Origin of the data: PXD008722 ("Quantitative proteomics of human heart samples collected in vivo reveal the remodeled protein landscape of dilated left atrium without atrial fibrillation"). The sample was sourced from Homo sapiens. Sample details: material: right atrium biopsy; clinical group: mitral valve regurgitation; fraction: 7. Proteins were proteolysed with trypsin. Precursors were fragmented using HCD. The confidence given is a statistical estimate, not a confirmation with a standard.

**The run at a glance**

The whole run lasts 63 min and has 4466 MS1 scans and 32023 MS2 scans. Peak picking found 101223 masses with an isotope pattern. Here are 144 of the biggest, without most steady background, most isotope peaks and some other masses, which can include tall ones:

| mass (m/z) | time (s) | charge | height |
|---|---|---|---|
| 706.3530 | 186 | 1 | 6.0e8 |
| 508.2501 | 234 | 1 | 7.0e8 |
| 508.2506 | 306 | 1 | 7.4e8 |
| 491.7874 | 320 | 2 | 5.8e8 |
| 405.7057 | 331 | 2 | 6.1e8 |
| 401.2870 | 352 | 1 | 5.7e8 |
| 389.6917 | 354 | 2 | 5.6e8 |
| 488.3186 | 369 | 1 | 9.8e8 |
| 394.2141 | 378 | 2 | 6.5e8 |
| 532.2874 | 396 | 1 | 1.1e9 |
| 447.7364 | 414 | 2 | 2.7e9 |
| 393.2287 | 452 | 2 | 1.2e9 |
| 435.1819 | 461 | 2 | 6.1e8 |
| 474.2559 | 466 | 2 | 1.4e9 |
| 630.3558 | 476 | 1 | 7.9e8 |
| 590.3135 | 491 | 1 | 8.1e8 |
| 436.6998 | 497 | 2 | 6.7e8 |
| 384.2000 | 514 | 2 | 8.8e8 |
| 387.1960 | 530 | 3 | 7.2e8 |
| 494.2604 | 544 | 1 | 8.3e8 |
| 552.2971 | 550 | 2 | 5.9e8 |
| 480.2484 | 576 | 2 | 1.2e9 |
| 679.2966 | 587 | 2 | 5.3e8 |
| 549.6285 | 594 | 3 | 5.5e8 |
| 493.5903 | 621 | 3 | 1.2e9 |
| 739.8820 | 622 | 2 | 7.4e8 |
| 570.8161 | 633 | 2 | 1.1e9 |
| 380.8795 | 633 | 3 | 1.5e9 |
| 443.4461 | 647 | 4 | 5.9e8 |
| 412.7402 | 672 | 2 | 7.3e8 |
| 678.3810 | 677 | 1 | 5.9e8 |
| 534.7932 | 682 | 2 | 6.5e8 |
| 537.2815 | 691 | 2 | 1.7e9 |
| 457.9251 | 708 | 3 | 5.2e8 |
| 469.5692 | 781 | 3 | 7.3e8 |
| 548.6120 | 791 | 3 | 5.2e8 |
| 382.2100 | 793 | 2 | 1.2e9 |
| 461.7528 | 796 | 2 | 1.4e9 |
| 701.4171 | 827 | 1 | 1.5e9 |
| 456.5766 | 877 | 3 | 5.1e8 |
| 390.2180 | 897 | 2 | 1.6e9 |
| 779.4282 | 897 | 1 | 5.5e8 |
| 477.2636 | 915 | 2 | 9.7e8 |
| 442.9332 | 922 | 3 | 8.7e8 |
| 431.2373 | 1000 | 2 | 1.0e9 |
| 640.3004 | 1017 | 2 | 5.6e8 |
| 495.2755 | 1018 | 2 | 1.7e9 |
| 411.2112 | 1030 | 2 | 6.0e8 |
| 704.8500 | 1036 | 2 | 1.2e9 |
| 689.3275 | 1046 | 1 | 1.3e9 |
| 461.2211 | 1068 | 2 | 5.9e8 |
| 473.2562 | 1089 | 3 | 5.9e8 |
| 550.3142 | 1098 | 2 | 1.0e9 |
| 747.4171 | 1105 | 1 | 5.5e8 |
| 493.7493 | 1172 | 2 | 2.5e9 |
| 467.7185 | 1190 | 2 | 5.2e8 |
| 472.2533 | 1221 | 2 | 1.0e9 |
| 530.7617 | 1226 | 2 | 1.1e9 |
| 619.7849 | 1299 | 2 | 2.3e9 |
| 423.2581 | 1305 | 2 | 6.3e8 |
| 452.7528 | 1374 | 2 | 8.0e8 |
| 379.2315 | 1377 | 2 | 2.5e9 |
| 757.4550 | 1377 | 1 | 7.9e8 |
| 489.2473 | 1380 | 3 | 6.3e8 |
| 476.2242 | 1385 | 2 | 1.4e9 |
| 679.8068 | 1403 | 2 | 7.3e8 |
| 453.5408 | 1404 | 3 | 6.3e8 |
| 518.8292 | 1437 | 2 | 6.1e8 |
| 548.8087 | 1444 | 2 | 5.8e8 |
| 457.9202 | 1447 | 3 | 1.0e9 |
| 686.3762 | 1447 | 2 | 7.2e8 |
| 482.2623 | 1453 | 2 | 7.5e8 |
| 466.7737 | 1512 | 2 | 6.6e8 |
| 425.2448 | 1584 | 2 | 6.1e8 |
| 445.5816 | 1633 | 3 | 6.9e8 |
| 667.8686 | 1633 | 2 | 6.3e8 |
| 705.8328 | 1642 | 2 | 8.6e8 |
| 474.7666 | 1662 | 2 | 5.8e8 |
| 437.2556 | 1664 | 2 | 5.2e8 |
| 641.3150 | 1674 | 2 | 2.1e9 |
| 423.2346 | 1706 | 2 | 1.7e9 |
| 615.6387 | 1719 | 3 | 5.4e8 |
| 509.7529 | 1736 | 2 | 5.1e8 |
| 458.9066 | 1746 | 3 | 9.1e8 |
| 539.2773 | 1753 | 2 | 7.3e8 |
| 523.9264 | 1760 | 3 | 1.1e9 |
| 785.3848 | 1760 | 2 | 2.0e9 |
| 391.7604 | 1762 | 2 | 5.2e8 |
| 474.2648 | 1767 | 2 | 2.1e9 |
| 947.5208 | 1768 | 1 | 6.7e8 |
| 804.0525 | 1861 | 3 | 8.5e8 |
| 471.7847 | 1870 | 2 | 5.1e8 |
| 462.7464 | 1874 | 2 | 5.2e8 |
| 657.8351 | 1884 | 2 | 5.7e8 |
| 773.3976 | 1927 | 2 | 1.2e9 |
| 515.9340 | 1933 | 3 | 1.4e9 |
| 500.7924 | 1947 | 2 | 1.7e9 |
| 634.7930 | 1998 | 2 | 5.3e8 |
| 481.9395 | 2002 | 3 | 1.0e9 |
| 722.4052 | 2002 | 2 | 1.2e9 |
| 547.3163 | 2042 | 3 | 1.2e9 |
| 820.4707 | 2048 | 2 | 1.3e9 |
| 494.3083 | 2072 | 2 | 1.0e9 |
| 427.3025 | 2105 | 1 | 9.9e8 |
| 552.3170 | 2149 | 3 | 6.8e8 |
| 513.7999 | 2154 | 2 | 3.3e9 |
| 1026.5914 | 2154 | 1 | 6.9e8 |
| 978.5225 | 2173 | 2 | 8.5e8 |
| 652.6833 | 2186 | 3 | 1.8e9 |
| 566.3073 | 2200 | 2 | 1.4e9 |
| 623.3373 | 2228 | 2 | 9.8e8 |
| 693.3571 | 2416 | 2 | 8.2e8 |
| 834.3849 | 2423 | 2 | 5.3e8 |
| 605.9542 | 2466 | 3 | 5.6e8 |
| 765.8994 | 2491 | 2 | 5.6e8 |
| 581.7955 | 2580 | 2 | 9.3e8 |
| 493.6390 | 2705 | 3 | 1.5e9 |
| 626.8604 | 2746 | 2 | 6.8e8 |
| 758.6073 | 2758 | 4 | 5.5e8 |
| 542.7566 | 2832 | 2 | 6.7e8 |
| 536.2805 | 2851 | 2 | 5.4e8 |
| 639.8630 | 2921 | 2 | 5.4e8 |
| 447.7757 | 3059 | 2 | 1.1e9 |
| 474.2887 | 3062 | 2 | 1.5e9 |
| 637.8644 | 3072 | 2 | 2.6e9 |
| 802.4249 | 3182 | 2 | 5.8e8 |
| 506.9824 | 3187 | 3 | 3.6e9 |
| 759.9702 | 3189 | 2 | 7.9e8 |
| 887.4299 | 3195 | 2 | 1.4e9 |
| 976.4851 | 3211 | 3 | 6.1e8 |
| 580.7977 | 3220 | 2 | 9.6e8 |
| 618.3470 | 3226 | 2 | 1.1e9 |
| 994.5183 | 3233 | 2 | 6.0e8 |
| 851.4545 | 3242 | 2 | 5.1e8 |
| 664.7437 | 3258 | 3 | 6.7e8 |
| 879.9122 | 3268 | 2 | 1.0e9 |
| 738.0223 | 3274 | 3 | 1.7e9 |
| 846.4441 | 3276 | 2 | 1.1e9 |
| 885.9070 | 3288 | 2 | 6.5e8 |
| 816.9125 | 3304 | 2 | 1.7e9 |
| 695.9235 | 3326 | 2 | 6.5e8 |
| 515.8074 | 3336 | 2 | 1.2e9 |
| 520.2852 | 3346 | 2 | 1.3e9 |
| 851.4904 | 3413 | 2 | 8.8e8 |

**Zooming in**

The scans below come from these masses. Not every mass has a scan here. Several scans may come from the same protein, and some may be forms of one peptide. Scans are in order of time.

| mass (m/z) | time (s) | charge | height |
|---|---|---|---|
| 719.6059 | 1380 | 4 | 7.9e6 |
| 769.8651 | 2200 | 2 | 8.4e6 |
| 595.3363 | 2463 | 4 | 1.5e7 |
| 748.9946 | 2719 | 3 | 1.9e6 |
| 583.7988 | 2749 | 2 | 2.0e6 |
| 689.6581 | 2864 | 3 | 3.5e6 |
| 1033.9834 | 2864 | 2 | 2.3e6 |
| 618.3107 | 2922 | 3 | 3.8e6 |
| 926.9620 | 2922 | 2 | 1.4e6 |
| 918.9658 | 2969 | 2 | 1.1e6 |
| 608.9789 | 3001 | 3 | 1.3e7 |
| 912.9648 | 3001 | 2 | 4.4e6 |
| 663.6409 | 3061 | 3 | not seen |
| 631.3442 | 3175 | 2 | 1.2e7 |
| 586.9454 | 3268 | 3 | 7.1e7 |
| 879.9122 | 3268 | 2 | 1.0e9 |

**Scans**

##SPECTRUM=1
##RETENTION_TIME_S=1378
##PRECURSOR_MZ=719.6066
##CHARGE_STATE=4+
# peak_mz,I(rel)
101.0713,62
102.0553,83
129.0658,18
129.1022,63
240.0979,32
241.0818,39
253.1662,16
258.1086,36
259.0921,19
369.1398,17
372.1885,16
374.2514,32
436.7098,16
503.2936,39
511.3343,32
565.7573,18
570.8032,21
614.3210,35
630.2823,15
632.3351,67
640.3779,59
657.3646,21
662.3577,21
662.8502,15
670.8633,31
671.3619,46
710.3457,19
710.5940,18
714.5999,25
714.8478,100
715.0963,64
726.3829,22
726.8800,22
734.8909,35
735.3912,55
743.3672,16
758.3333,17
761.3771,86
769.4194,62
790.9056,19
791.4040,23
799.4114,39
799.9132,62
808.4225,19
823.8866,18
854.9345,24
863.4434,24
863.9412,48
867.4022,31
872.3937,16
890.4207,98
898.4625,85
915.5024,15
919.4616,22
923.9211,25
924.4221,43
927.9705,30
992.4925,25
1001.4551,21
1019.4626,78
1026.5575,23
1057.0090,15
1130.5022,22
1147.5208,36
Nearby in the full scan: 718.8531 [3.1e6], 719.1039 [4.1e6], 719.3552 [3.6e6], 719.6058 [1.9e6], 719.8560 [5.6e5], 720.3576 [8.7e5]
Leading candidate: no peptide assigned

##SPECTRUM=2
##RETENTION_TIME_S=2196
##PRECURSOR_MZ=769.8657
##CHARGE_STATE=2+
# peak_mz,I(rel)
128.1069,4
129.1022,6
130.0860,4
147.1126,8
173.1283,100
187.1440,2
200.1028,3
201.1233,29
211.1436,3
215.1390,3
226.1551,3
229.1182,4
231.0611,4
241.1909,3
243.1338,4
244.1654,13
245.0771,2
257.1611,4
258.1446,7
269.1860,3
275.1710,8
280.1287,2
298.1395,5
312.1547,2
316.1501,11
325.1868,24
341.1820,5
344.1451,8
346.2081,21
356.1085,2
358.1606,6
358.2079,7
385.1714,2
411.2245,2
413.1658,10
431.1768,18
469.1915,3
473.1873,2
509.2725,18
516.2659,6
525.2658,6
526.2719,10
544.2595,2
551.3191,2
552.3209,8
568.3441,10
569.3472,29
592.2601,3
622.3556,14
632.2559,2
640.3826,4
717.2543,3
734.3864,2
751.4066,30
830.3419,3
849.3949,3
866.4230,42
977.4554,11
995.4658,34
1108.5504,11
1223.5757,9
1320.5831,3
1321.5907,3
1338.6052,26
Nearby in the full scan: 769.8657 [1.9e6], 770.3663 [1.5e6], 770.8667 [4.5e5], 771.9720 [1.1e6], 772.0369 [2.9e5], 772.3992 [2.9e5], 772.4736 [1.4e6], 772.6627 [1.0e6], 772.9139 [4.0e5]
Leading candidate: SIDDLEDELYAQK
Match confidence: 99%
Identified fragments: 147.1126: y1, 275.1710: y2, 346.2081: y3, 509.2725: y4, 622.3556: y5, 866.4230: y7, 995.4658: y8, 1108.5504: y9, 1223.5757: y10, 1338.6052: y11, 201.1233: b2, 316.1501: b3, 431.1768: b4, 544.2595: b5, 129.1022: y1-18, 130.0860: y1-17, 257.1611: y2-18, 258.1446: y2-17, 849.3949: y7-17, 977.4554: y8-18, 1320.5831: y11-18, 298.1395: b3-18, 413.1658: b4-18, 173.1283: a2, 516.2659: a5, 200.1028: internal-AQ, 215.1390: internal-LE-28, 229.1182: internal-ID, 231.0611: internal-DD, 243.1338: internal-LE, 245.0771: internal-ED, 344.1451: internal-IDD, 358.1606: internal-DLE, 473.1873: internal-DDLE, 1321.5907: y11-18+i

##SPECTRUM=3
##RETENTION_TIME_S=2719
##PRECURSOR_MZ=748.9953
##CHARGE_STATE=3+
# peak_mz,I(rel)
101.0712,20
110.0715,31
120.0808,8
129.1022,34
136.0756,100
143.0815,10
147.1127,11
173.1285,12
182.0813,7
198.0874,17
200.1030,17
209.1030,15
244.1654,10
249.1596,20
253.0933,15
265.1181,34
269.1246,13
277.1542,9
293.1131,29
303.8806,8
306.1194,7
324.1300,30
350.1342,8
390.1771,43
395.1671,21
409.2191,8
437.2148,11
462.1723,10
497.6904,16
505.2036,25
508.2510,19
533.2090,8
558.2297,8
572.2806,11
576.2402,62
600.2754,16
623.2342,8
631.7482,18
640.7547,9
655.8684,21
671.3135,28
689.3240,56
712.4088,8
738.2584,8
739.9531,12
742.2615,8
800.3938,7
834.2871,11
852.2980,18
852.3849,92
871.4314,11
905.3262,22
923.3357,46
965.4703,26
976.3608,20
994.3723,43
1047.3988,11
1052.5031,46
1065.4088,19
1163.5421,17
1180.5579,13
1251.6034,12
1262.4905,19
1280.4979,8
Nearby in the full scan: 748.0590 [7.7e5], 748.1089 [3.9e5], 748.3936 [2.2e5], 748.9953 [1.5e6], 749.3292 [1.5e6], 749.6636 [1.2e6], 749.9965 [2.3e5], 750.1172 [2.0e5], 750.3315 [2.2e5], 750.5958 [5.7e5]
Leading candidate: YEGSGEDGGAAAQSLYIAN(deam)HAY
Match confidence: 99%
Identified fragments: 182.0813: y1, 390.1771: y3, 505.2036: y4, 576.2402: y5, 689.3240: y6, 852.3849: y7, 965.4703: y8, 1052.5031: y9, 1180.5579: y10, 1251.6034: y11, 293.1131: b2, 350.1342: b3, 623.2342: b6, 738.2584: b7, 852.2980: b9, 923.3357: b10, 994.3723: b11, 1065.4088: b12, 1280.4979: b14, 1163.5421: y10-17, 834.2871: b9-18, 905.3262: b10-18, 976.3608: b11-18, 1047.3988: b12-18, 1262.4905: b14-18, 265.1181: a2, 143.0815: internal-AA, 200.1030: internal-AQ, 209.1030: internal-HA, 249.1596: internal-LY-28, 253.0933: internal-N(deam)H, 277.1542: internal-LY, 324.1300: internal-AN(deam)H, 395.1671: internal-AN(deam)HA, 437.2148: internal-IAN(deam)H, 101.0712: imm Q, 110.0715: imm H, 136.0756: imm Y

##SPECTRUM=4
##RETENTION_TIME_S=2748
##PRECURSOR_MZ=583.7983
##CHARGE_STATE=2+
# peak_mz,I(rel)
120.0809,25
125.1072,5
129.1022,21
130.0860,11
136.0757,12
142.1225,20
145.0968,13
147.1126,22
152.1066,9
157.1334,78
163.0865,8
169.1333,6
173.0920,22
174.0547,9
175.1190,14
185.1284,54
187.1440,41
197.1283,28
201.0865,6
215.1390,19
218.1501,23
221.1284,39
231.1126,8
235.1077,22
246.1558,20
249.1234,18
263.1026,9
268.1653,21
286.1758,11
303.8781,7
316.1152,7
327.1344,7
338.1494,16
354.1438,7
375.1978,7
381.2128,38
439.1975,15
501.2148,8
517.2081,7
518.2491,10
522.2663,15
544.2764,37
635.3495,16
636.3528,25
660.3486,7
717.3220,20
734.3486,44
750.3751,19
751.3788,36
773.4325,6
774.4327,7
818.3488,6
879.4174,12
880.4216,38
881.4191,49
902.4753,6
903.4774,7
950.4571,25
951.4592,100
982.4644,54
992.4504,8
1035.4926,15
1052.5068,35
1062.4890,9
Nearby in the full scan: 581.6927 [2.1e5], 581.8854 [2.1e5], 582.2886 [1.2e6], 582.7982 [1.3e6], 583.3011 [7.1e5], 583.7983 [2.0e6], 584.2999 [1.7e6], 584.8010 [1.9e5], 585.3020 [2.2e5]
Leading candidate: not identified

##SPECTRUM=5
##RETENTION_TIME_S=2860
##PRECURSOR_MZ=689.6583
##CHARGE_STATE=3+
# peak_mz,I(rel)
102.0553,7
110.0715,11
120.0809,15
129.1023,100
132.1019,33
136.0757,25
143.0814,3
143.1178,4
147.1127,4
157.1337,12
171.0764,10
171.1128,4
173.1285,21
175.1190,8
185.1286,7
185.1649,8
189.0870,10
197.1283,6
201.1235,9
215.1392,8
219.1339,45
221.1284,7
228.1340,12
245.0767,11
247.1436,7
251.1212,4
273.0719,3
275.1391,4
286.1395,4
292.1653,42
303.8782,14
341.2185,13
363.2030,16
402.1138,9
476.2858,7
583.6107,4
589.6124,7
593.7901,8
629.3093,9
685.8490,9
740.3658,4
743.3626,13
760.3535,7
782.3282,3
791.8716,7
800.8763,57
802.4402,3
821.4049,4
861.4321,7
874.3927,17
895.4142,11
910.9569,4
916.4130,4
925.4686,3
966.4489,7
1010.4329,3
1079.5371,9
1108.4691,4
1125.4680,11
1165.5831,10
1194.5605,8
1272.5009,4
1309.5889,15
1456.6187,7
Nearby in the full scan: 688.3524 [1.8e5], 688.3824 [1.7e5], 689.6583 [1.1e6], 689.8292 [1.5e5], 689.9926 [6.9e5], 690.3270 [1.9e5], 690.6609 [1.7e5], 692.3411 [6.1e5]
Leading candidate: YKAISEELDHALN(deam)DM(ox)TSI
Match confidence: 98%
Identified fragments: 132.1019: y1, 219.1339: y2, 292.1653: b2, 363.2030: b3, 476.2858: b4, 821.4049: b7, 593.7901: b10^2, 629.3093: b11^2, 685.8490: b12^2, 743.3626: b13^2, 800.8763: b14^2, 874.3927: b15^2, 201.1235: y2-18, 275.1391: b2-17, 791.8716: b14-18^2, 916.4130: b16-17^2, 157.1337: internal-AI-28, 171.0764: internal-TS-18, 185.1286: internal-AI, 189.0870: internal-TS, 102.0553: imm E, 110.0715: imm H, 136.0757: imm Y

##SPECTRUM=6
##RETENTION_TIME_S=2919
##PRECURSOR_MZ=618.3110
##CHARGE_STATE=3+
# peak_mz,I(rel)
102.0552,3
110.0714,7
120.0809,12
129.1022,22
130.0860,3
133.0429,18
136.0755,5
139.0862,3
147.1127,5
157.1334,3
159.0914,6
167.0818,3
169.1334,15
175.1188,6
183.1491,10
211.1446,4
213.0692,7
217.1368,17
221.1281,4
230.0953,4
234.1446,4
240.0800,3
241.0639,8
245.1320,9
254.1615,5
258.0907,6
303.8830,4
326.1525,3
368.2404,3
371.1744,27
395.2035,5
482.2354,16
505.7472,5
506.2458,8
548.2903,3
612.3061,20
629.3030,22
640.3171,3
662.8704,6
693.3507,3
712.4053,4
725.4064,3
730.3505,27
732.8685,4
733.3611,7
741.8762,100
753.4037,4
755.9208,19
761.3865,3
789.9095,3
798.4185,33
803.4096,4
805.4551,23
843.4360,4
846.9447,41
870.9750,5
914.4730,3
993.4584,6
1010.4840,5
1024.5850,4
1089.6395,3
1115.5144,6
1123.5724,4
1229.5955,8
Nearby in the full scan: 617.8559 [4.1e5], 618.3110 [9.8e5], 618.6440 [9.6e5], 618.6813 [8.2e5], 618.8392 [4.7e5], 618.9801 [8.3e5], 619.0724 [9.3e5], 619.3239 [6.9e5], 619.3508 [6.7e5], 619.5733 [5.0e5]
Leading candidate: C(cam)PLPRPW(diox)ALTFSYGR
Match confidence: 90%
Identified fragments: 175.1188: y1, 395.2035: y3, 482.2354: y4, 629.3030: y5, 730.3505: y6, 843.4360: y7, 914.4730: y8, 1229.5955: y10, 693.3507: y11^2, 741.8762: y12^2, 798.4185: y13^2, 846.9447: y14^2, 258.0907: b2, 371.1744: b3, 1010.4840: b8, 505.7472: b8^2, 1123.5724: b9, 1115.5144: y9-17, 732.8685: y12-18^2, 733.3611: y12-17^2, 789.9095: y13-17^2, 240.0800: b2-18, 993.4584: b8-17, 133.0429: a1, 230.0953: a2, 612.3061: precursor-18^3, 183.1491: internal-PL-28, 211.1446: internal-PL, 254.1615: internal-PR, 640.3171: internal-PRPW(diox)A, 753.4037: internal-PRPW(diox)AL, 120.0809: imm F, 136.0755: imm Y, 159.0914: imm W

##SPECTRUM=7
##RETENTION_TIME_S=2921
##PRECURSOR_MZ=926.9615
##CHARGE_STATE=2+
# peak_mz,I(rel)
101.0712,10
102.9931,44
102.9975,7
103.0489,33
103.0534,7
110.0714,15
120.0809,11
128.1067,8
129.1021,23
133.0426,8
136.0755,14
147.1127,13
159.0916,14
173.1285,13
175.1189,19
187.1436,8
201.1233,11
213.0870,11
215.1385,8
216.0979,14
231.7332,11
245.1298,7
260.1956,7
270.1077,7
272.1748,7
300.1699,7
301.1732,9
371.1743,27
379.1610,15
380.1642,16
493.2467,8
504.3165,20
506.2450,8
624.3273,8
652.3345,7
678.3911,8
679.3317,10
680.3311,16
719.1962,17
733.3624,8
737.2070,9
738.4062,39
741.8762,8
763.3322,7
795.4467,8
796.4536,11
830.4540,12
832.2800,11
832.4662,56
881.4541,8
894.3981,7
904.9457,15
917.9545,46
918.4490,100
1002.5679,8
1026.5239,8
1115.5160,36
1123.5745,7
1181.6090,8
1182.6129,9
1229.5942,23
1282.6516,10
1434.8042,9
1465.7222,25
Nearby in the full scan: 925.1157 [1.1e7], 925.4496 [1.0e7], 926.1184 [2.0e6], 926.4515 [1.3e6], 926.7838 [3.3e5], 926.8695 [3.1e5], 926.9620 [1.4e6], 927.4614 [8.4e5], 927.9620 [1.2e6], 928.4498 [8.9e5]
Leading candidate: C(cam)PLPRPW(diox)ALTFSYGR
Match confidence: 35%
Identified fragments: 175.1189: y1, 1229.5942: y10, 741.8762: y12^2, 371.1743: b3, 624.3273: b5, 1123.5745: b9, 1115.5160: y9-17, 1465.7222: y12-17, 733.3624: y12-17^2, 133.0426: a1, 917.9545: precursor-18^2, 918.4490: precursor-17^2, 120.0809: imm F, 136.0755: imm Y, 159.0916: imm W

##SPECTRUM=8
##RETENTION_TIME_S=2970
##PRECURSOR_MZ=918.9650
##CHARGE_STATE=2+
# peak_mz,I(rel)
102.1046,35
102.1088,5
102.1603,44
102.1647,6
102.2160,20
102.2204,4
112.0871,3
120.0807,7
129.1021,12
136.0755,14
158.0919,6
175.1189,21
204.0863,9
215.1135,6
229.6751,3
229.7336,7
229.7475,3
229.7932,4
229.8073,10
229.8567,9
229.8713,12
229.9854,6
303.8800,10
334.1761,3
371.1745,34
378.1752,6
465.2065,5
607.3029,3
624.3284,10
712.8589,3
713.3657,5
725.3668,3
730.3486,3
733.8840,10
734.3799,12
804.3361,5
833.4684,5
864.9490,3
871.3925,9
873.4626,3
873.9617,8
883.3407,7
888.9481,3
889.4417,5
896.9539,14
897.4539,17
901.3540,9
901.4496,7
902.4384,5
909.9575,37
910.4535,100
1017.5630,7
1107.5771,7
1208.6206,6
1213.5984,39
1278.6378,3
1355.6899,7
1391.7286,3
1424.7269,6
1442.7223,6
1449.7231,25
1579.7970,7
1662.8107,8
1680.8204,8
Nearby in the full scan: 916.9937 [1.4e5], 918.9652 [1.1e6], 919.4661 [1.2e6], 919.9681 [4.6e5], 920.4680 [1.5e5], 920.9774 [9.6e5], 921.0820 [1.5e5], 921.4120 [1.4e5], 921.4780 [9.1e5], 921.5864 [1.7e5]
Against scan 6, this peptide measures about 16.00 Da lighter. Recurring here: that scan's b3, y1 and y6. Moved by the same mass, divided by the ion's charge: that scan's b9 to 1107.5771, y10 to 1213.5984, y12^2 to 733.8840.
Leading candidate: C(cam)PLPRPW(ox)ALTFSYGR
Match confidence: 60%
Runners-up: C(cam)PLPRP(ox)WALTFSYGR (prob. 10%)
Identified fragments for the leading candidate: 175.1189: y1, 730.3486: y6, 1213.5984: y10, 607.3029: y10^2, 733.8840: y12^2, 371.1745: b3, 624.3284: b5, 1107.5771: b9, 1208.6206: b10, 1355.6899: b11, 1442.7223: b12, 1662.8107: b14, 158.0919: y1-17, 215.1135: y2-17, 378.1752: y3-17, 465.2065: y4-17, 897.4539: y8-17, 1449.7231: y12-17, 725.3668: y12-17^2, 712.8589: b12-18^2, 909.9575: precursor-18^2, 910.4535: precursor-17^2, 112.0871: imm R-17, 120.0807: imm F, 136.0755: imm Y, 713.3657: b12-18^2+i, 734.3799: y12^2+i

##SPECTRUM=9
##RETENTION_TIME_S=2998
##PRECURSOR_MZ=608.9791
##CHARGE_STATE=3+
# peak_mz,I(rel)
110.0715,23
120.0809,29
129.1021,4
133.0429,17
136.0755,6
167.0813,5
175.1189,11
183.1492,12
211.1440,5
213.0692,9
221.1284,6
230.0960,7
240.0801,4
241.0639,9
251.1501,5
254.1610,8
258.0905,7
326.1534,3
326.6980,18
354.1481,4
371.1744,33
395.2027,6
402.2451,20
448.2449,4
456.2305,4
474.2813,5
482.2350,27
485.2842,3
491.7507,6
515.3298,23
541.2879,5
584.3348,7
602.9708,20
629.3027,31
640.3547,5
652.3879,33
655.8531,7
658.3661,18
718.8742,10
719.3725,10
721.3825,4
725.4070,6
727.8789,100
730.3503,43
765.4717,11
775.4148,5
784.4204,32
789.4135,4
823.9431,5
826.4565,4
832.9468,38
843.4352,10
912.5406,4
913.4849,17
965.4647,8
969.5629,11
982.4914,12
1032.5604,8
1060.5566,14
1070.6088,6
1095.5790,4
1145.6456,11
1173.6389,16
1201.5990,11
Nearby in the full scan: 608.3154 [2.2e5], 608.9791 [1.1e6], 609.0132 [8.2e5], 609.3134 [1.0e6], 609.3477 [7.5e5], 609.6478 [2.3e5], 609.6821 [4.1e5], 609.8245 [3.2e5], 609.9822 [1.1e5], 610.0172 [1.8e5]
Against scan 6, this peptide measures about 28.00 Da lighter. Shared peaks include scan 6's b2, b3, y1, y3, y4, y5, y6 and y7. Moved by the same mass, divided by the ion's charge: scan 6's b8 to 982.4914, b8^2 to 491.7507, b9 to 1095.5790, y10 to 1201.5990, y12^2 to 727.8789.
Leading candidate: C(cam)PLPRPW(kyn)ALTFSYGR
Match confidence: 90%
Identified fragments: 175.1189: y1, 395.2027: y3, 482.2350: y4, 629.3027: y5, 730.3503: y6, 843.4352: y7, 1201.5990: y10, 727.8789: y12^2, 784.4204: y13^2, 832.9468: y14^2, 258.0905: b2, 371.1744: b3, 721.3825: b6, 456.2305: b7^2, 982.4914: b8, 491.7507: b8^2, 1095.5790: b9, 718.8742: y12-18^2, 719.3725: y12-17^2, 775.4148: y13-18^2, 823.9431: y14-18^2, 240.0801: b2-18, 965.4647: b8-17, 133.0429: a1, 230.0960: a2, 602.9708: precursor-18^3, 183.1492: internal-PL-28, 211.1440: internal-PL, 254.1610: internal-PR, 541.2879: internal-PRPW(kyn), 725.4070: internal-PRPW(kyn)AL, 120.0809: imm F, 136.0755: imm Y

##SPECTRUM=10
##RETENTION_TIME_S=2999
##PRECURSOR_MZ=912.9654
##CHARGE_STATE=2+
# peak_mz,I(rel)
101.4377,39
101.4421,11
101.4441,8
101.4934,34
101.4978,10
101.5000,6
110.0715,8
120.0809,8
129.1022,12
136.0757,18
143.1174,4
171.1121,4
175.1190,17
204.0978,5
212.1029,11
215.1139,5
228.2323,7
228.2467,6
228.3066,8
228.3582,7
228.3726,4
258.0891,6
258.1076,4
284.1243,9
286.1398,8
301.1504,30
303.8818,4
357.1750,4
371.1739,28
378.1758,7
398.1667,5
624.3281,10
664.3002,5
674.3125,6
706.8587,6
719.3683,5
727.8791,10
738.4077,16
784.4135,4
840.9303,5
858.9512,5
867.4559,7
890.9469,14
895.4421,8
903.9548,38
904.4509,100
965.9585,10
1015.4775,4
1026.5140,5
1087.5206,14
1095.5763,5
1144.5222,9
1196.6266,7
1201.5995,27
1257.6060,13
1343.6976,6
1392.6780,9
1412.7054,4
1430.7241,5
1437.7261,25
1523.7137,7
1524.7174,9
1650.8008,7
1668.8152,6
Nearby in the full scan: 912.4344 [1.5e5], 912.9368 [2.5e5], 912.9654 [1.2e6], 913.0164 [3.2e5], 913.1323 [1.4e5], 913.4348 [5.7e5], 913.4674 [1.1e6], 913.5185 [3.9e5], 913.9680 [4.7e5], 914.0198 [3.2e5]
The same neutral mass as scan 9, in a different charge state and at about the same time. Recurring here: that scan's b2, b3, b9, y1, y10 and y12^2.
Leading candidate: C(cam)PLPRPW(kyn)ALTFSYGR
Match confidence: 85%
Identified fragments: 175.1190: y1, 1201.5995: y10, 727.8791: y12^2, 258.0891: b2, 371.1739: b3, 624.3281: b5, 1095.5763: b9, 1196.6266: b10, 1343.6976: b11, 1430.7241: b12, 1650.8008: b14, 215.1139: y2-17, 378.1758: y3-17, 1087.5206: y9-17, 1437.7261: y12-17, 719.3683: y12-17^2, 1412.7054: b12-18, 706.8587: b12-18^2, 903.9548: precursor-18^2, 904.4509: precursor-17^2, 120.0809: imm F, 136.0757: imm Y

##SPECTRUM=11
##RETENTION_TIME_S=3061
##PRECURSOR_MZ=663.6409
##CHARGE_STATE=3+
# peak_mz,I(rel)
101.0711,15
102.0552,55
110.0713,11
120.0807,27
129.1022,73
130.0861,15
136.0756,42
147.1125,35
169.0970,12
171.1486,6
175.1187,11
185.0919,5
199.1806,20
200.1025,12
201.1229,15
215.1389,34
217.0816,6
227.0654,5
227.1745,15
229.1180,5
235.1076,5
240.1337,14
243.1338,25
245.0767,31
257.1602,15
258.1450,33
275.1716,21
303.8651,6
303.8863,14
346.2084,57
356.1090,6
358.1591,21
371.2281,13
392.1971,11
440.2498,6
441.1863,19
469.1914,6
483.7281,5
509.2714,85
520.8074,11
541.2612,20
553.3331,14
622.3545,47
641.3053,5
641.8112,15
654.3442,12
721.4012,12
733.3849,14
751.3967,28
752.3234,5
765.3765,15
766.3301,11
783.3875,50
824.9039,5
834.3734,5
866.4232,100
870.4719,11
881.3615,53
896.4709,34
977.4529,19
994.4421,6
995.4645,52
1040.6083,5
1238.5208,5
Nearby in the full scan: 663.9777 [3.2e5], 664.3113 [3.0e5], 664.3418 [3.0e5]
Against scan 2, the neutral mass is about 450.18 Da heavier. Shared peaks include scan 2's y1, y2, y3, y4, y5, y7 and y8. Moved by the same mass: scan 2's b3 to 766.3301 (b6 here), b4 to 881.3615 (b7 here), b5 to 994.4421 (b8 here).
Leading candidate: LEKS(ph)IDDLEDELYAQK
Match confidence: 98%
Identified fragments: 147.1125: y1, 275.1716: y2, 346.2084: y3, 509.2714: y4, 622.3545: y5, 751.3967: y6, 866.4232: y7, 995.4645: y8, 243.1338: b2, 371.2281: b3, 766.3301: b6, 881.3615: b7, 441.1863: b7^2, 994.4421: b8, 1238.5208: b10, 129.1022: y1-18, 130.0861: y1-17, 257.1602: y2-18, 258.1450: y2-17, 733.3849: y6-18, 977.4529: y8-18, 824.9039: y14-98^2, 440.2498: b4-98, 553.3331: b5-98, 783.3875: b7-98, 392.1971: b7-98^2, 896.4709: b8-98, 215.1389: a2, 200.1025: internal-AQ, 201.1229: internal-ID-28, 217.0816: internal-ED-28, 227.0654: internal-ED-18, 229.1180: internal-ID, 235.1076: internal-YA, 245.0767: internal-ED, 358.1591: internal-DLE, 101.0711: imm Q, 102.0552: imm E, 136.0756: imm Y

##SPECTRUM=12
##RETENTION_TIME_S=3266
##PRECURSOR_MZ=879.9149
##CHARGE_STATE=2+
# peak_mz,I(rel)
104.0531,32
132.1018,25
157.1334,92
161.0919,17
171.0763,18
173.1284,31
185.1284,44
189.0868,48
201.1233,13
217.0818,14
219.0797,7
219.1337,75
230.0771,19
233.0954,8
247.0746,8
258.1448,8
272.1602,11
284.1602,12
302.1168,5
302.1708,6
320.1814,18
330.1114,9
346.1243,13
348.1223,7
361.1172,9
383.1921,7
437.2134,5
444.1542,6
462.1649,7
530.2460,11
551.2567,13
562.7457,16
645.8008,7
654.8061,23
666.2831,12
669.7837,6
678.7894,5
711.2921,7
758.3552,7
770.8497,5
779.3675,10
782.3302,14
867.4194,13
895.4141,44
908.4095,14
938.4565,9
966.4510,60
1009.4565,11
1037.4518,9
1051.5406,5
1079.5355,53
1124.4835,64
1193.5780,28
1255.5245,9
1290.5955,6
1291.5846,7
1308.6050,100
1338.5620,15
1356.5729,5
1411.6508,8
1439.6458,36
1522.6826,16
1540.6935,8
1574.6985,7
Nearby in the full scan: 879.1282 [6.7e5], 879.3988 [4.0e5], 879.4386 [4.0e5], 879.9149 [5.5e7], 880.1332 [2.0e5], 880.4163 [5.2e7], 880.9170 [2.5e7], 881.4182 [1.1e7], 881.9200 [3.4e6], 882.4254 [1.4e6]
Leading candidate: AISEELDHALNDMTSI
Match confidence: 99%
Identified fragments: 132.1018: y1, 219.1337: y2, 320.1814: y3, 1574.6985: y14, 185.1284: b2, 272.1602: b3, 530.2460: b5, 758.3552: b7, 895.4141: b8, 966.4510: b9, 1079.5355: b10, 1193.5780: b11, 1308.6050: b12, 654.8061: b12^2, 1439.6458: b13, 1540.6935: b14, 770.8497: b14^2, 201.1233: y2-18, 302.1708: y3-18, 383.1921: b4-18, 1290.5955: b12-18, 1291.5846: b12-17, 645.8008: b12-18^2, 1522.6826: b14-18, 157.1334: a2, 867.4194: a8, 938.4565: a9, 1051.5406: a10, 1411.6508: a13, 161.0919: internal-TS-28, 171.0763: internal-TS-18, 189.0868: internal-TS, 217.0818: internal-SE, 219.0797: internal-DM-28, 230.0771: internal-ND, 233.0954: internal-MT, 247.0746: internal-DM, 330.1114: internal-DMT-18, 346.1243: internal-SEE, 348.1223: internal-DMT, 361.1172: internal-NDM, 437.2134: internal-LDHA, 462.1649: internal-NDMT, 104.0531: imm M

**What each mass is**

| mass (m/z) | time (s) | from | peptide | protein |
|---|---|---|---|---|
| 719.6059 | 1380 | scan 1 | not assigned | - |
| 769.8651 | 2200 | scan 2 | SIDDLEDELYAQK | TPM1 |
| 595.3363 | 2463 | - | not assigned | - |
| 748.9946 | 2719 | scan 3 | YEGSGEDGGAAAQSLYIAN(deam)HAY | ALDOC |
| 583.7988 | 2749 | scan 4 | not assigned | - |
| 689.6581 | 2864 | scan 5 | YKAISEELDHALN(deam)DM(ox)TSI | TPM1 (or a close relative) |
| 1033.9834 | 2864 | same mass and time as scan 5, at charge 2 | YKAISEELDHALN(deam)DM(ox)TSI | TPM1 (or a close relative) |
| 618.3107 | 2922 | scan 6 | C(cam)PLPRPW(diox)ALTFSYGR | ALDOC |
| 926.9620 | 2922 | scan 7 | C(cam)PLPRPW(diox)ALTFSYGR (only a guess) | ALDOC, if the peptide is right |
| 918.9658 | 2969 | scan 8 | C(cam)PLPRPW(ox)ALTFSYGR (uncertain) | ALDOC, if the peptide is right |
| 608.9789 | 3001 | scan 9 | C(cam)PLPRPW(kyn)ALTFSYGR | ALDOC |
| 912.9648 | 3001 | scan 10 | C(cam)PLPRPW(kyn)ALTFSYGR | ALDOC |
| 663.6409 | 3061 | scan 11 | LEKS(ph)IDDLEDELYAQK | TPM1 |
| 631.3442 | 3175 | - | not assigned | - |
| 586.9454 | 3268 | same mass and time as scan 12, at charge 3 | AISEELDHALNDMTSI | TPM1 (or a close relative) |
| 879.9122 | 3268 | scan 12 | AISEELDHALNDMTSI | TPM1 (or a close relative) |

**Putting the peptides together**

- Scans 2, 5, 11 and 12: 4 peptides of Tropomyosin alpha-1 chain (TPM1, P09493). These scans cover residues 249-264 and 267-284 of its 284 residues. 2 of the peptides could also come from a close relative.
- Scans 3, 6, 9 and 10: 2 peptides of Fructose-bisphosphate aldolase C (ALDOC, P09972). These scans cover residues 290-304 and 343-364 of its 364 residues. Scans 7 and 8 may belong here too.